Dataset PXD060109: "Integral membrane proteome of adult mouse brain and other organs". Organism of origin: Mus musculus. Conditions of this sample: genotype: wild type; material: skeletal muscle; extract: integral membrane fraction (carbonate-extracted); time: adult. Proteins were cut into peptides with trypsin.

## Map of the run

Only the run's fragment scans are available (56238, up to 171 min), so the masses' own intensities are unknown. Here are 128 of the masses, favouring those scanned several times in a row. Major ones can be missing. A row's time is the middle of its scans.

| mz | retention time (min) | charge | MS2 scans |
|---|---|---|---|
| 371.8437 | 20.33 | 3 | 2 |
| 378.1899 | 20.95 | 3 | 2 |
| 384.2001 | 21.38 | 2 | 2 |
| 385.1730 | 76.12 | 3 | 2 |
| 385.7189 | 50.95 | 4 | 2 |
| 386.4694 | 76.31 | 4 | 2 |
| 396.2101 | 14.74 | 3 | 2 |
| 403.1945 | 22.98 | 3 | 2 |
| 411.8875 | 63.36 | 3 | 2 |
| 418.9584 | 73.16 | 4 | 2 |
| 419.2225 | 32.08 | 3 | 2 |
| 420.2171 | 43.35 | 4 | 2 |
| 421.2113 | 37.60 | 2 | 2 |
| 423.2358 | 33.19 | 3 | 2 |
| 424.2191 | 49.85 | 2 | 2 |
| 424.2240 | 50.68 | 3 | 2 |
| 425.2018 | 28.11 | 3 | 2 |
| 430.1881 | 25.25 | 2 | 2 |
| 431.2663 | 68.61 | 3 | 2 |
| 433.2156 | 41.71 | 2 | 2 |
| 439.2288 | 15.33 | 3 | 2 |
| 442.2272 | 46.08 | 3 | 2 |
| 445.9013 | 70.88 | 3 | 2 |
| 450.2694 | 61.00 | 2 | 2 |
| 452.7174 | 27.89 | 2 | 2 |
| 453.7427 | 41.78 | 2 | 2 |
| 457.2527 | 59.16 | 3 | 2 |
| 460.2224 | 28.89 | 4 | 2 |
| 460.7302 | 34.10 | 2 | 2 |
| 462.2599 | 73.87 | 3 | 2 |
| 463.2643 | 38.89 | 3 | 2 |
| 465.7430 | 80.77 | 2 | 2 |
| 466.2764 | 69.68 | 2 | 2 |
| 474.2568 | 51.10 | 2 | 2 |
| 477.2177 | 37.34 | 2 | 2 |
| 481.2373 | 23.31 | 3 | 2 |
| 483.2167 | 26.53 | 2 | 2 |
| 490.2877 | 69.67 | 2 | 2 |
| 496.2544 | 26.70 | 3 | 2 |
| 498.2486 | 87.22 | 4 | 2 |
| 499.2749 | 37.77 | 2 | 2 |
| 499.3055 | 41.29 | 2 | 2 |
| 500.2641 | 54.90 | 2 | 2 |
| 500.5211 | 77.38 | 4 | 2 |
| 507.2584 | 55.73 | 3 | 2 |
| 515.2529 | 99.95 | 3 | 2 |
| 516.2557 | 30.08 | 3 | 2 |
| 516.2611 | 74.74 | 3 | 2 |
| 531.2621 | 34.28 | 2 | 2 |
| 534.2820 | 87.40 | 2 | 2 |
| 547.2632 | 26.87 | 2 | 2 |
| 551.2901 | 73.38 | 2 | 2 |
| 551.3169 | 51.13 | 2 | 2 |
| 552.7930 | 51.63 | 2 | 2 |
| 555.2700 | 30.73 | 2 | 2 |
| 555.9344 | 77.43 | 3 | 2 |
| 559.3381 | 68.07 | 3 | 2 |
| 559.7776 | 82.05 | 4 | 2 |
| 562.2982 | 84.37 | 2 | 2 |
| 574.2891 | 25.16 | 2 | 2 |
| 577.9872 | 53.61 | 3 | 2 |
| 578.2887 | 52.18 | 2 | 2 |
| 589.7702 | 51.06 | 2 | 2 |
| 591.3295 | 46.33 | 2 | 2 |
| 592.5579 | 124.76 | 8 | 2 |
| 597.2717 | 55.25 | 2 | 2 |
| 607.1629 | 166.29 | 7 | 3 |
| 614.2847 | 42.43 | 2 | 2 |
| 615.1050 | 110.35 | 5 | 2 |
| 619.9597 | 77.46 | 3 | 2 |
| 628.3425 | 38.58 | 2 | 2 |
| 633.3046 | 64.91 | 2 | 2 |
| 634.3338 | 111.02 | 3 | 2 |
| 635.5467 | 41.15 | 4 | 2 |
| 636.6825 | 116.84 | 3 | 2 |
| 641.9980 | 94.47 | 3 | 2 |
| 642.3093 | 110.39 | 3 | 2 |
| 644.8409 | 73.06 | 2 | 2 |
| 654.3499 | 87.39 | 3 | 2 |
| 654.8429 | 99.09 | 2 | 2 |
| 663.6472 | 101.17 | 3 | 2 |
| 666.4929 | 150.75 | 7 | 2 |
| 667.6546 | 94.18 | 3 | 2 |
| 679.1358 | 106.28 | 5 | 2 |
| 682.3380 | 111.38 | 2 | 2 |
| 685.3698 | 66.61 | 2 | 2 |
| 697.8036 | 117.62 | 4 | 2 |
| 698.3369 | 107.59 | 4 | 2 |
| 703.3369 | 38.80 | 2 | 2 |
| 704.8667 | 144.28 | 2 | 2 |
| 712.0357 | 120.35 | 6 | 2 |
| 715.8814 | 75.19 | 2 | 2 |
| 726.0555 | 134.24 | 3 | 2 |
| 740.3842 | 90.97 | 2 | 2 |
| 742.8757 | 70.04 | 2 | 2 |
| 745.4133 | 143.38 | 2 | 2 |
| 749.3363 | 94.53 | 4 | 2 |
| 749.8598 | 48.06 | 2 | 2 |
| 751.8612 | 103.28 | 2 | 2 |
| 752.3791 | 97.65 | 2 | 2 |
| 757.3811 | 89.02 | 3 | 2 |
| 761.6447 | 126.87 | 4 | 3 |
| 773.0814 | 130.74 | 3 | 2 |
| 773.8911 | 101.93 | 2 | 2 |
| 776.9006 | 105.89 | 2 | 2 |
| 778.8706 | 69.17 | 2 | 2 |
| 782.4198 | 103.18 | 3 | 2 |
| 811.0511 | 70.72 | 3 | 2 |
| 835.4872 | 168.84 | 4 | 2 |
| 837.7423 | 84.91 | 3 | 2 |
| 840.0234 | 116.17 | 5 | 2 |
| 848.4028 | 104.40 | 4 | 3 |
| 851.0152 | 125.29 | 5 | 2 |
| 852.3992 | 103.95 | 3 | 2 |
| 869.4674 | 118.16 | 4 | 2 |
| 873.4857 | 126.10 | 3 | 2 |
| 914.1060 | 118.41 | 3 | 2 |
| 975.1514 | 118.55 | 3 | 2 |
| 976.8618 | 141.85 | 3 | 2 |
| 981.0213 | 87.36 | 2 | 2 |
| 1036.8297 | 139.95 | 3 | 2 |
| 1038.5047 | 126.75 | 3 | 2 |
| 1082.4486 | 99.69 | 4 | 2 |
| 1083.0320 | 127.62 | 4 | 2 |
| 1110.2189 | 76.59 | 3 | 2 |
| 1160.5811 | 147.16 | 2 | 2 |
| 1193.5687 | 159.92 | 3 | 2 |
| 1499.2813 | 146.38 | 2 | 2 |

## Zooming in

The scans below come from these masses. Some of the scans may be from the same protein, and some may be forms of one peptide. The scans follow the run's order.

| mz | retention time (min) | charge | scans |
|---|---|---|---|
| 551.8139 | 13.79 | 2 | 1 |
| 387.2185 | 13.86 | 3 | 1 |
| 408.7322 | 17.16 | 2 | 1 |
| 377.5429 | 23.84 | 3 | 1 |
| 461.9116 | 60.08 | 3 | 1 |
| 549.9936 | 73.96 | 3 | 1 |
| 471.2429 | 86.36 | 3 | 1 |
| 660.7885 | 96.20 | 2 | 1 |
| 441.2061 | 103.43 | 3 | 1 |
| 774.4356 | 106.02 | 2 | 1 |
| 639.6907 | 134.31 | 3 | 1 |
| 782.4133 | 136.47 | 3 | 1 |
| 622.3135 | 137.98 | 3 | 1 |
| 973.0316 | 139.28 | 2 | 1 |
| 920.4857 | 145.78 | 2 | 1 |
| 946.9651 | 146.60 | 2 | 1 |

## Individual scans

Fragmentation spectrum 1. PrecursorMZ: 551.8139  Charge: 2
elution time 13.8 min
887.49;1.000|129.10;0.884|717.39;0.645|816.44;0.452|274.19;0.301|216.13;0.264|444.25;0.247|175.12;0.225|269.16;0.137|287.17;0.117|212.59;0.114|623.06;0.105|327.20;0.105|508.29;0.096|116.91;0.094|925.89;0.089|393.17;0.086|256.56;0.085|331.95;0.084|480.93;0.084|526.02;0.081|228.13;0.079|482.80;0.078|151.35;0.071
Peptide: SKAVGEKEVR, near certain
Annotated peaks: 175.12: y1; 216.13: b2; 228.13: AVG internal; 269.16: b3-H2O; 274.19: y2; 287.17: b3; 444.25: y8(2+); 508.29: y9(2+); 717.39: y6; 887.49: y8

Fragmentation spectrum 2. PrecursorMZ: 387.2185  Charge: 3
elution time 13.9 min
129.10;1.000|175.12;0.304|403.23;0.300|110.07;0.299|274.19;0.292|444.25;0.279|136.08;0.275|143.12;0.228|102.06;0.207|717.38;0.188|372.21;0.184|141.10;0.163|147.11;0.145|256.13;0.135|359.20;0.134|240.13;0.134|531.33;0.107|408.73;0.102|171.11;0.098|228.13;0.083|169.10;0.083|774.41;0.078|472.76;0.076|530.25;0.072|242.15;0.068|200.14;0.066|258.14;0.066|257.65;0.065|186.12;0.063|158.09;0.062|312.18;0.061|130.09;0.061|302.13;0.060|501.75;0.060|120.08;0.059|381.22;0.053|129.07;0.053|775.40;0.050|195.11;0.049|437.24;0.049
Peptide: SK(+57.02)AVGEKEVR, toss-up; else (+57.02)-SKAVGEKEVR, long shot
The peaks do not settle the modification site.
Annotated peaks, assuming the first: 102.06: Imm-E; 158.09: y1-NH3; 175.12: y1; 228.13: AVG internal; 256.13: b2-NH3; 257.65: y4-NH3(2+); 274.19: y2; 359.20: y6(2+); 403.23: y3; 408.73: y7(2+); 444.25: y8(2+); 531.33: y4; 717.38: y6

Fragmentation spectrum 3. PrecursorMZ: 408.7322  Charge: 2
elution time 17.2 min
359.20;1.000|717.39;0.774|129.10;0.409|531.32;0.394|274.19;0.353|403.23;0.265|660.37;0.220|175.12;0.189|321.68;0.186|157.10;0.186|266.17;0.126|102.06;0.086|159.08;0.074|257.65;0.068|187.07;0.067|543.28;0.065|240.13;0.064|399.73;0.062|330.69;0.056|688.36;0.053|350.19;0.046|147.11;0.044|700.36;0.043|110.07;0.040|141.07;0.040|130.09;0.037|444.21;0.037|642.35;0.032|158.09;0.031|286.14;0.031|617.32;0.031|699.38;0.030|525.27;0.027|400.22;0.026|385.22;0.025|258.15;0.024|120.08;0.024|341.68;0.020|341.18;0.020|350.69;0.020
Compared with scan 1, this peptide measures about 286.16 Da lighter. Shared peaks include that scan's y1, y2 and y6.
Peptide: VGEKEVR, near certain
Annotated peaks: 102.06: Imm-E; 129.10: a2; 157.10: b2; 158.09: y1-NH3; 159.08: GE-CO internal; 175.12: y1; 187.07: GE internal; 257.65: y4-NH3(2+); 258.15: a3; 266.17: y4(2+); 274.19: y2; 286.14: b3; 330.69: y5(2+); 350.19: y6-H2O(2+); 350.69: y6-NH3(2+); 359.20: y6(2+); 385.22: y3-H2O; 399.73: prec-H2O(2+); 400.22: prec-NH3(2+); 403.23: y3; 444.21: GEKE internal; 525.27: b5-H2O; 531.32: y4; 543.28: b5; 660.37: y5; 699.38: y6-H2O; 700.36: y6-NH3; 717.39: y6

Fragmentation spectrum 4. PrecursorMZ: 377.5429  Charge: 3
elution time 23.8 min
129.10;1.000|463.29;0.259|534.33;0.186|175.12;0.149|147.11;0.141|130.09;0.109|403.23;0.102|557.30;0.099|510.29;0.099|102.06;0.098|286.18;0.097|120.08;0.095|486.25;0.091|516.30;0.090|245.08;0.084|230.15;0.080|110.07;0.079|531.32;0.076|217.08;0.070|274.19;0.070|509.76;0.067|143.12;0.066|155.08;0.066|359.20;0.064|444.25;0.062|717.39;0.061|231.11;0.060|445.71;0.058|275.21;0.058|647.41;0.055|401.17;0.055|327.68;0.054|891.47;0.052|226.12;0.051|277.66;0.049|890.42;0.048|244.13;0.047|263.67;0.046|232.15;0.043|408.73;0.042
Compared with scan 1, the neutral mass is about 27.99 Da heavier. The peaks in common include scan 1's y1, y2, y6 and y8(2+). Moved by the same mass: that scan's b2 to 244.13.
Peptide: (+27.99)-SKAVGEKEVR, toss-up; else S(+27.99)KAVGEKEVR, long shot; else SK(+27.99)AVGEKEVR, long shot
The peaks do not settle the modification site.
Annotated peaks, assuming the first: 102.06: Imm-E; 175.12: y1; 226.12: b2-H2O; 244.13: b2; 274.19: y2; 359.20: y6(2+); 403.23: y3; 408.73: y7(2+); 444.25: y8(2+); 531.32: y4; 717.39: y6

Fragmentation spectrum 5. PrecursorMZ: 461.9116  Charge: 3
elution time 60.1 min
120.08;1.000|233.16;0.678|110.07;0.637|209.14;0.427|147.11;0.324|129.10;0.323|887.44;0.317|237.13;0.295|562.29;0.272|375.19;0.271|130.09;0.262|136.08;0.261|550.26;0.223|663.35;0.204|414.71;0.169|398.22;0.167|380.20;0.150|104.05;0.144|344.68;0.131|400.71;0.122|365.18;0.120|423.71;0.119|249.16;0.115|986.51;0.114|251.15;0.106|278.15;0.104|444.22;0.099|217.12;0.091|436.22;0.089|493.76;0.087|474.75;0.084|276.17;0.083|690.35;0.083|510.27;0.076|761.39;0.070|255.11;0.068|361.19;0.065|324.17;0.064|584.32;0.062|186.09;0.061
Peptide: FIHVSHLNASMK, near certain
Annotated peaks: 104.05: Imm-M; 110.07: Imm-H; 120.08: Imm-F; 129.10: y1-H2O; 130.09: y1-NH3; 147.11: y1; 186.09: NA internal; 209.14: HV-CO internal; 233.16: a2; 237.13: HV internal; 251.15: IH internal; 278.15: y2; 324.17: HVS internal; 361.19: b6(2+); 365.18: y3; 375.19: y10(3+); 398.22: b3; 400.71: y7(2+); 436.22: y4; 444.22: y8(2+); 474.75: b8(2+); 493.76: y9(2+); 510.27: b9(2+); 550.26: y5; 562.29: y10(2+); 584.32: b5; 663.35: y6; 887.44: y8; 986.51: y9

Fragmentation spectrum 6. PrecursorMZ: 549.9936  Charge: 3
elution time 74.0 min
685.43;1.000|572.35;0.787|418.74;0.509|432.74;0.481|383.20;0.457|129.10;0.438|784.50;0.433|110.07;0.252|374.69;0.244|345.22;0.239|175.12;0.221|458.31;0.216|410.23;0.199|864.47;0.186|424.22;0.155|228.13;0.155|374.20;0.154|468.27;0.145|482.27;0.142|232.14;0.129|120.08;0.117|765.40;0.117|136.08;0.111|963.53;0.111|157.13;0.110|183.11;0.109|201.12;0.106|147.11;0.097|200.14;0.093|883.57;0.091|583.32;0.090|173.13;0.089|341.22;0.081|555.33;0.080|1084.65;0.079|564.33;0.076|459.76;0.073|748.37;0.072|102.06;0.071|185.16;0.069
Peptide: KAVQHSNVVINLIGR, near certain
Annotated peaks: 110.07: Imm-H; 175.12: y1; 183.11: b2-NH3; 200.14: b2; 228.13: VQ internal; 232.14: y2; 341.22: INL internal; 345.22: y3; 374.20: b7-H2O(2+); 374.69: b7-NH3(2+); 383.20: b7(2+); 424.22: b8-NH3(2+); 432.74: b8(2+); 458.31: y4; 482.27: b9(2+); 555.33: y5-NH3; 564.33: b5; 572.35: y5; 685.43: y6; 748.37: b7-NH3; 765.40: b7; 784.50: y7; 864.47: b8; 883.57: y8; 963.53: b9; 1084.65: y10

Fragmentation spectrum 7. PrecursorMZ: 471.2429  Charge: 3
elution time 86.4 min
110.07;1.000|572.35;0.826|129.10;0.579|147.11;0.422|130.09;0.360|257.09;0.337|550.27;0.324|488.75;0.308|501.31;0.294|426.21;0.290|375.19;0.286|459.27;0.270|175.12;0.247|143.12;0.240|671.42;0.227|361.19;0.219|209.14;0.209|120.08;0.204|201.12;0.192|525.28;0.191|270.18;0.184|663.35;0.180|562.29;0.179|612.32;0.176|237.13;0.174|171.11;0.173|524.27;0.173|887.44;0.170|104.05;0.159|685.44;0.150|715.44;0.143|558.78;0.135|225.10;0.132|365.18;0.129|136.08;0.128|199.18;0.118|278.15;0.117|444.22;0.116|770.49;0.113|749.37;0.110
Compared with scan 5, this peptide measures about 27.99 Da heavier. The peaks in common include that scan's y1, y2, y3, y5, y6, y8, y8(2+) and y10(2+). Moved by the same mass, divided by the ion's charge: that scan's b3 to 426.21, b5 to 612.32, b6(2+) to 375.19, b8(2+) to 488.75, b9(2+) to 524.27.
Peptide: (+27.99)-FIHVSHLNASMK, very likely
Annotated peaks: 104.05: Imm-M; 110.07: Imm-H; 120.08: Imm-F; 129.10: y1-H2O; 130.09: y1-NH3; 147.11: y1; 209.14: HV-CO internal; 225.10: SH internal; 237.13: HV internal; 278.15: y2; 365.18: y3; 375.19: b6(2+); 426.21: b3; 444.22: y8(2+); 488.75: b8(2+); 524.27: b9(2+); 525.28: b4; 550.27: y5; 558.78: b10-H2O(2+); 562.29: y10(2+); 612.32: b5; 663.35: y6; 749.37: b6; 887.44: y8

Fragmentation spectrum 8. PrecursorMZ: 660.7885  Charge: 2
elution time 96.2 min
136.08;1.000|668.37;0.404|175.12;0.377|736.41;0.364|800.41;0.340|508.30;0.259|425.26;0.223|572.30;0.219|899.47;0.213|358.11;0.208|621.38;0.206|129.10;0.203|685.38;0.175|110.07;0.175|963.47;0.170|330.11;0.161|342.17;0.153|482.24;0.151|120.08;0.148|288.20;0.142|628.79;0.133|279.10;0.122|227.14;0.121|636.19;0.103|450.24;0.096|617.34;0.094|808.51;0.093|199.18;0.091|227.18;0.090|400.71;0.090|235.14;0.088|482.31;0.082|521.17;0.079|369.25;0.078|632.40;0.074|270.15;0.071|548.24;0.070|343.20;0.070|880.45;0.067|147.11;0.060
Peptide: C(+39.99)DVYDIM(+15.99)HLR, likely
Annotated peaks: 110.07: Imm-H; 136.08: Imm-Y; 175.12: y1; 279.10: YD internal; 288.20: y2; 330.11: a3; 343.20: y5(2+); 358.11: b3; 400.71: y6(2+); 425.26: y3; 450.24: y7-CH4SO(2+); 482.24: y7(2+); 508.30: y4-CH4SO; 521.17: b4; 572.30: y4; 621.38: y5-CH4SO; 628.79: prec-CH4SO(2+); 636.19: b5; 685.38: y5; 736.41: y6-CH4SO; 800.41: y6; 899.47: y7-CH4SO; 963.47: y7

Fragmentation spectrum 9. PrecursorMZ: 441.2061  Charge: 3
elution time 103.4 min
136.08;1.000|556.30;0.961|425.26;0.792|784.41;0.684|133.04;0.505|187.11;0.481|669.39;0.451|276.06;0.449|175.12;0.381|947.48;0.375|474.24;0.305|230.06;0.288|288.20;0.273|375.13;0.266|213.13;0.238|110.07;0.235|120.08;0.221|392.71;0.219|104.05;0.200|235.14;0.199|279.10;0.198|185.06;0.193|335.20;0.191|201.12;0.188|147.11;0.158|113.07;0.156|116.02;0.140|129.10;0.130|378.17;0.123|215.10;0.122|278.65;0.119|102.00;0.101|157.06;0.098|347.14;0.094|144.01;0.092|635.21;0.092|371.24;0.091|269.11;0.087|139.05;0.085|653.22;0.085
Peptide: C(+57.02)DVYDIMHLR, near certain
Annotated peaks: 104.05: Imm-M; 110.07: Imm-H; 133.04: a1; 136.08: Imm-Y; 175.12: y1; 187.11: DV-CO internal; 213.13: y3(2+); 215.10: DV internal; 269.11: MH internal; 276.06: b2; 278.65: y4(2+); 279.10: YD internal; 288.20: y2; 335.20: y5(2+); 347.14: a3; 375.13: b3; 378.17: DVY internal; 392.71: y6(2+); 425.26: y3; 474.24: y7(2+); 556.30: y4; 635.21: b5-H2O; 653.22: b5; 669.39: y5; 784.41: y6; 947.48: y7

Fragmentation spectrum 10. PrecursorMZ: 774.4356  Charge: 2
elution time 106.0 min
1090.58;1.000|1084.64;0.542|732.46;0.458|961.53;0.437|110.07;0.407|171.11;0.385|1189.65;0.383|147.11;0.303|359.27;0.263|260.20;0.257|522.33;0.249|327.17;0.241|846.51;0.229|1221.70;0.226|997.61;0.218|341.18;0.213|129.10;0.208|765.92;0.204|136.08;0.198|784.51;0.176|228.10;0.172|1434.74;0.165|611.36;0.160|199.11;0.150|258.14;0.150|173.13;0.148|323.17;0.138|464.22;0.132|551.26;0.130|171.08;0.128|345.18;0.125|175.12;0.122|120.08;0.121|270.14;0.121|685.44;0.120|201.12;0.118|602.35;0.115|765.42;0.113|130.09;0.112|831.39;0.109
Compared with scan 6, this peptide measures about 100.10 Da lighter. Shared peaks include scan 6's y1, y6, y7 and y10. Moved by the same mass: that scan's b5 to 464.22 (b4 here).
Peptide: (+27.99)-AVQHSNVVINLIGR, likely
Annotated peaks: 110.07: Imm-H; 171.11: a2; 175.12: y1; 199.11: b2; 327.17: b3; 464.22: b4; 551.26: b5; 602.35: y11-H2O(2+); 611.36: y11(2+); 685.44: y6; 765.42: prec-H2O(2+); 765.92: prec-NH3(2+); 784.51: y7; 997.61: y9; 1084.64: y10; 1090.58: b10; 1221.70: y11

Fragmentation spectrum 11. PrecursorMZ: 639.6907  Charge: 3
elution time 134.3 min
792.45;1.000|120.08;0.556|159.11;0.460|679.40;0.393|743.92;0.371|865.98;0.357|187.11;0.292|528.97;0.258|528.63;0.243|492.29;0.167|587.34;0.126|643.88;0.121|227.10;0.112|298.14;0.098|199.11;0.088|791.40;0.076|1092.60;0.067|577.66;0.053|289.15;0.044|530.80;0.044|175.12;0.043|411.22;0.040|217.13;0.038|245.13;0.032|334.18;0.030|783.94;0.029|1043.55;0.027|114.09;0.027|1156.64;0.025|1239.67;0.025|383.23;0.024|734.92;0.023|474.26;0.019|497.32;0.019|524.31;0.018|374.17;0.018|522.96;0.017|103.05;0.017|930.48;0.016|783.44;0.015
Peptide: SVFPEAIIIRPSDIFGR, near certain
Annotated peaks: 120.08: Imm-F; 159.11: a2; 175.12: y1; 187.11: b2; 199.11: PE-CO internal; 217.13: FP-CO internal; 227.10: PE internal; 245.13: FP internal; 298.14: PEA internal; 334.18: b3; 374.17: FPE internal; 411.22: PEAI internal; 474.26: y8(2+); 492.29: y4; 524.31: PEAII internal; 528.63: y14(3+); 528.97: y14(3+) iso1; 530.80: y9(2+); 577.66: y15(3+); 587.34: y10(2+); 643.88: y11(2+); 679.40: y12(2+); 734.92: y13-H2O(2+); 743.92: y13(2+); 783.44: y14-H2O(2+); 783.94: y14-NH3(2+); 791.40: y7; 792.45: y14(2+); 865.98: y15(2+); 930.48: y8-NH3; 1156.64: y10-NH3

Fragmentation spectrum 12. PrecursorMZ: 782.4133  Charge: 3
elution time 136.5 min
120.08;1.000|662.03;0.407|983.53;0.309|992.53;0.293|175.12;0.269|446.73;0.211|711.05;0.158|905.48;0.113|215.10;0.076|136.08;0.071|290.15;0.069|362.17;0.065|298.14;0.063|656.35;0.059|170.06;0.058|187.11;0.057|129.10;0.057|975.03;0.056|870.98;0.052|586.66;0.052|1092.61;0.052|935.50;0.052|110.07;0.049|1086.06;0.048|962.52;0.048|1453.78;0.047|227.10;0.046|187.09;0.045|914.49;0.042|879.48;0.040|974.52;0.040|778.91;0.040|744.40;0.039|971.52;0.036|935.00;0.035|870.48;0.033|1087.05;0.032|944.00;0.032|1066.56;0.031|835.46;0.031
Peptide: (+27.99)-SVFPEAIIIRPSDIFGREDR, long shot; else S(+27.99)VFPEAIIIRPSDIFGREDR, long shot
The peaks do not settle the modification site.
Annotated peaks, assuming the first: 120.08: Imm-F; 175.12: y1; 187.11: a2; 215.10: b2; 227.10: PE internal; 290.15: y2; 298.14: PEA internal; 362.17: b3; 446.73: y7(2+); 662.03: y17(3+); 711.05: y18(3+); 778.91: y13-NH3(2+); 835.46: y14-NH3(2+); 870.48: y15-H2O(2+); 870.98: y15-H2O(2+) iso1; 879.48: y15(2+); 935.00: y16-H2O(2+); 935.50: y16-NH3(2+); 944.00: y16(2+); 983.53: y17-H2O(2+); 992.53: y17(2+); 1086.06: b19(2+); 1453.78: b13

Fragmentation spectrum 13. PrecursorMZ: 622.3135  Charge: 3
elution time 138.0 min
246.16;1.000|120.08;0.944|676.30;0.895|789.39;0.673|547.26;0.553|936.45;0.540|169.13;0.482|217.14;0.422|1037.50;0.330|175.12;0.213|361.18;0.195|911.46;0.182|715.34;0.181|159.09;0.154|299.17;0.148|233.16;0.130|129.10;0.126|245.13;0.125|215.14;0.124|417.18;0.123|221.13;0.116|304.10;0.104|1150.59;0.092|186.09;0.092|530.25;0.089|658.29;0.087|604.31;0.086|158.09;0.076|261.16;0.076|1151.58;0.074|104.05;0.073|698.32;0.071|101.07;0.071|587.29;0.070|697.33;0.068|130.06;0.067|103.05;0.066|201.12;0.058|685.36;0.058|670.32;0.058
Peptide: LMGDLGQLTFLEWDAR, near certain
Annotated peaks: 101.07: Imm-Q; 104.05: Imm-M; 120.08: Imm-F; 158.09: y1-NH3; 159.09: Imm-W; 175.12: y1; 186.09: GQ internal; 215.14: LT internal; 217.14: a2; 233.16: FL-CO internal; 245.13: b2; 246.16: y2; 261.16: FL internal; 299.17: LGQ internal; 304.10: MGD internal; 361.18: y3; 417.18: b4; 547.26: y4; 587.29: b6; 658.29: y5-H2O; 676.30: y5; 697.33: b7-H2O; 698.32: b7-NH3; 715.34: b7; 789.39: y6; 911.46: b9-H2O; 936.45: y7; 1037.50: y8; 1150.59: y9

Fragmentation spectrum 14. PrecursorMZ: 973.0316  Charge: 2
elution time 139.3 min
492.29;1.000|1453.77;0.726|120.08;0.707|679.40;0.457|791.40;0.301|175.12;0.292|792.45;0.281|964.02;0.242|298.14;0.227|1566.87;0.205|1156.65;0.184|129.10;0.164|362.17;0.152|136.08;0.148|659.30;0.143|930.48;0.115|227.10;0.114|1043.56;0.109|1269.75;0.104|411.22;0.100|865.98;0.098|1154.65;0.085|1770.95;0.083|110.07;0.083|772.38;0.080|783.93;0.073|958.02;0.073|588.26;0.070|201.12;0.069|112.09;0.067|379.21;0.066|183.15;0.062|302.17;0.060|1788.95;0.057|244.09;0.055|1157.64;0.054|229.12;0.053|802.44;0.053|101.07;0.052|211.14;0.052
Peptide: (+27.99)-SVFPEAIIIRPSDIFGR, toss-up; else S(+27.99)VFPEAIIIRPSDIFGR, toss-up
The peaks do not settle the modification site.
Annotated peaks, assuming the first: 112.09: Imm-R-NH3; 120.08: Imm-F; 175.12: y1; 201.12: DI-CO internal; 227.10: PE internal; 229.12: DI internal; 298.14: PEA internal; 362.17: b3; 379.21: y3; 411.22: PEAI internal; 492.29: y4; 588.26: b5; 659.30: b6; 679.40: y12(2+); 772.38: b7; 783.93: b14(2+); 791.40: y7; 792.45: y14(2+); 865.98: y15(2+); 930.48: y8-NH3; 964.02: prec-H2O(2+); 1043.56: y9-NH3; 1154.65: b10; 1156.65: y10-NH3; 1269.75: y11-NH3; 1453.77: b13; 1566.87: b14; 1770.95: b16

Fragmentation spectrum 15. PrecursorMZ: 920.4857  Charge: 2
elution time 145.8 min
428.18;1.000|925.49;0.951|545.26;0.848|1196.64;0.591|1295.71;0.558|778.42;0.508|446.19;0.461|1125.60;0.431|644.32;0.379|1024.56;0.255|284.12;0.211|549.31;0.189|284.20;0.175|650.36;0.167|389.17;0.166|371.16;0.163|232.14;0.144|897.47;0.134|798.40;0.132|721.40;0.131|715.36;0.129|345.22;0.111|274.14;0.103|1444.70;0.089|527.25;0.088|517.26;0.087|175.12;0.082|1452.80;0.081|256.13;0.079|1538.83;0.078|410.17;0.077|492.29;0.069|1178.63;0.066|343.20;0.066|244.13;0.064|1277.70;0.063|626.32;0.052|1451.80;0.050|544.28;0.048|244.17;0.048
Peptide: (+27.99)-SSVSGVVATVFGATGFLGR, toss-up; else S(+27.99)SVSGVVATVFGATGFLGR, long shot; else SS(+27.99)VSGVVATVFGATGFLGR, long shot; else SSVS(+27.99)GVVATVFGATGFLGR, long shot
The peaks do not settle the modification site.
Annotated peaks, assuming the first: 175.12: y1; 232.14: y2; 244.13: VSG internal; 274.14: a3; 284.12: b3-H2O; 343.20: VSGV internal; 345.22: y3; 371.16: b4-H2O; 389.17: b4; 428.18: b5-H2O; 446.19: b5; 492.29: y4; 517.26: a6; 527.25: b6-H2O; 545.26: b6; 549.31: y5; 626.32: b7-H2O; 644.32: b7; 650.36: y6; 715.36: b8; 721.40: y7; 778.42: y8; 798.40: b9-H2O; 897.47: b10-H2O; 925.49: y9; 1024.56: y10; 1125.60: y11; 1178.63: y12-H2O; 1196.64: y12; 1277.70: y13-H2O; 1295.71: y13; 1451.80: y15; 1452.80: y15 iso1; 1538.83: y16

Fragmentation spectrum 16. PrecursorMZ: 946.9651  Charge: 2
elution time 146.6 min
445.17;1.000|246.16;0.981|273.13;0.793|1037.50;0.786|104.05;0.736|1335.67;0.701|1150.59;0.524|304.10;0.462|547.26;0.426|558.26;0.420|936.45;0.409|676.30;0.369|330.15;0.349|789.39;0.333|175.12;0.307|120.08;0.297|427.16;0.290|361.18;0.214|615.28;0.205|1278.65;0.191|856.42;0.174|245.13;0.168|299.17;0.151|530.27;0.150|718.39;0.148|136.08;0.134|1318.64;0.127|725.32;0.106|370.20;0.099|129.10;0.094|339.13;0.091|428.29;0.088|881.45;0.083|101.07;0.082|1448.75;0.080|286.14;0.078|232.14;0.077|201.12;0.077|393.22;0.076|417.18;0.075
Relative to scan 13, this peptide measures about 28.00 Da heavier. Shared peaks include that scan's y2, y3, y4, y5, y6, y7, y8 and y9. Moved by the same mass: scan 13's b2 to 273.13, b4 to 445.17, b6 to 615.28.
Peptide: (+27.99)-LMGDLGQLTFLEWDAR, likely
Annotated peaks: 101.07: Imm-Q; 104.05: Imm-M; 120.08: Imm-F; 175.12: y1; 245.13: a2; 246.16: y2; 273.13: b2; 286.14: GDL internal; 299.17: LGQ internal; 304.10: MGD internal; 330.15: b3; 361.18: y3; 417.18: a4; 427.16: b4-H2O; 445.17: b4; 530.27: a5; 547.26: y4; 558.26: b5; 615.28: b6; 676.30: y5; 725.32: b7-H2O; 789.39: y6; 856.42: b8; 936.45: y7; 1037.50: y8; 1150.59: y9; 1278.65: y10; 1318.64: y11-NH3; 1335.67: y11; 1448.75: y12

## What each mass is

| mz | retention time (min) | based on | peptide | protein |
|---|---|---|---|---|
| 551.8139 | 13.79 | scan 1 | SKAVGEKEVR | Ndufa9 |
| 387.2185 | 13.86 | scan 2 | SK(+57.02)AVGEKEVR (only a guess) | Ndufa9, if the peptide is right |
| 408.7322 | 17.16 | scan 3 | VGEKEVR | Ndufa9 |
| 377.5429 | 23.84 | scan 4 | (+27.99)-SKAVGEKEVR (site uncertain) | Ndufa9 |
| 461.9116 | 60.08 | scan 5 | FIHVSHLNASMK | Ndufa9 |
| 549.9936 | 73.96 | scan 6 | KAVQHSNVVINLIGR | Ndufa9 |
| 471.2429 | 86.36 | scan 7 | (+27.99)-FIHVSHLNASMK | Ndufa9 |
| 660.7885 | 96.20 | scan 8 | C(+39.99)DVYDIM(+15.99)HLR (uncertain) | Ndufa9, if the peptide is right |
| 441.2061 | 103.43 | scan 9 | C(+57.02)DVYDIMHLR | Ndufa9 |
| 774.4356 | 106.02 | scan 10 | (+27.99)-AVQHSNVVINLIGR (uncertain) | Ndufa9, if the peptide is right |
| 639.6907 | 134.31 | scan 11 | SVFPEAIIIRPSDIFGR | Ndufa9 |
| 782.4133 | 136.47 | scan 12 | (+27.99)-SVFPEAIIIRPSDIFGREDR (only a guess) | Ndufa9, if the peptide is right |
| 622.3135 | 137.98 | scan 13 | LMGDLGQLTFLEWDAR | Ndufa9 |
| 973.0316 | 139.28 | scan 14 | (+27.99)-SVFPEAIIIRPSDIFGR (site uncertain) | Ndufa9 |
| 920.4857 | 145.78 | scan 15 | (+27.99)-SSVSGVVATVFGATGFLGR (site uncertain) | Ndufa9 |
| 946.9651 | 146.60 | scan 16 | (+27.99)-LMGDLGQLTFLEWDAR (uncertain) | Ndufa9, if the peptide is right |

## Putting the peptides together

- Scans 1, 3, 4, 5, 6, 7, 9, 11, 13, 14 and 15: 8 peptides of NADH dehydrogenase [ubiquinone] 1 alpha subcomplex subunit 9, mitochondrial (Ndufa9, Q9DC69). These scans cover residues 49-67, 86-111, 118-132, 164-175 and 183-209 of its 377 residues. Scans 2, 8, 10, 12 and 16 may belong here too.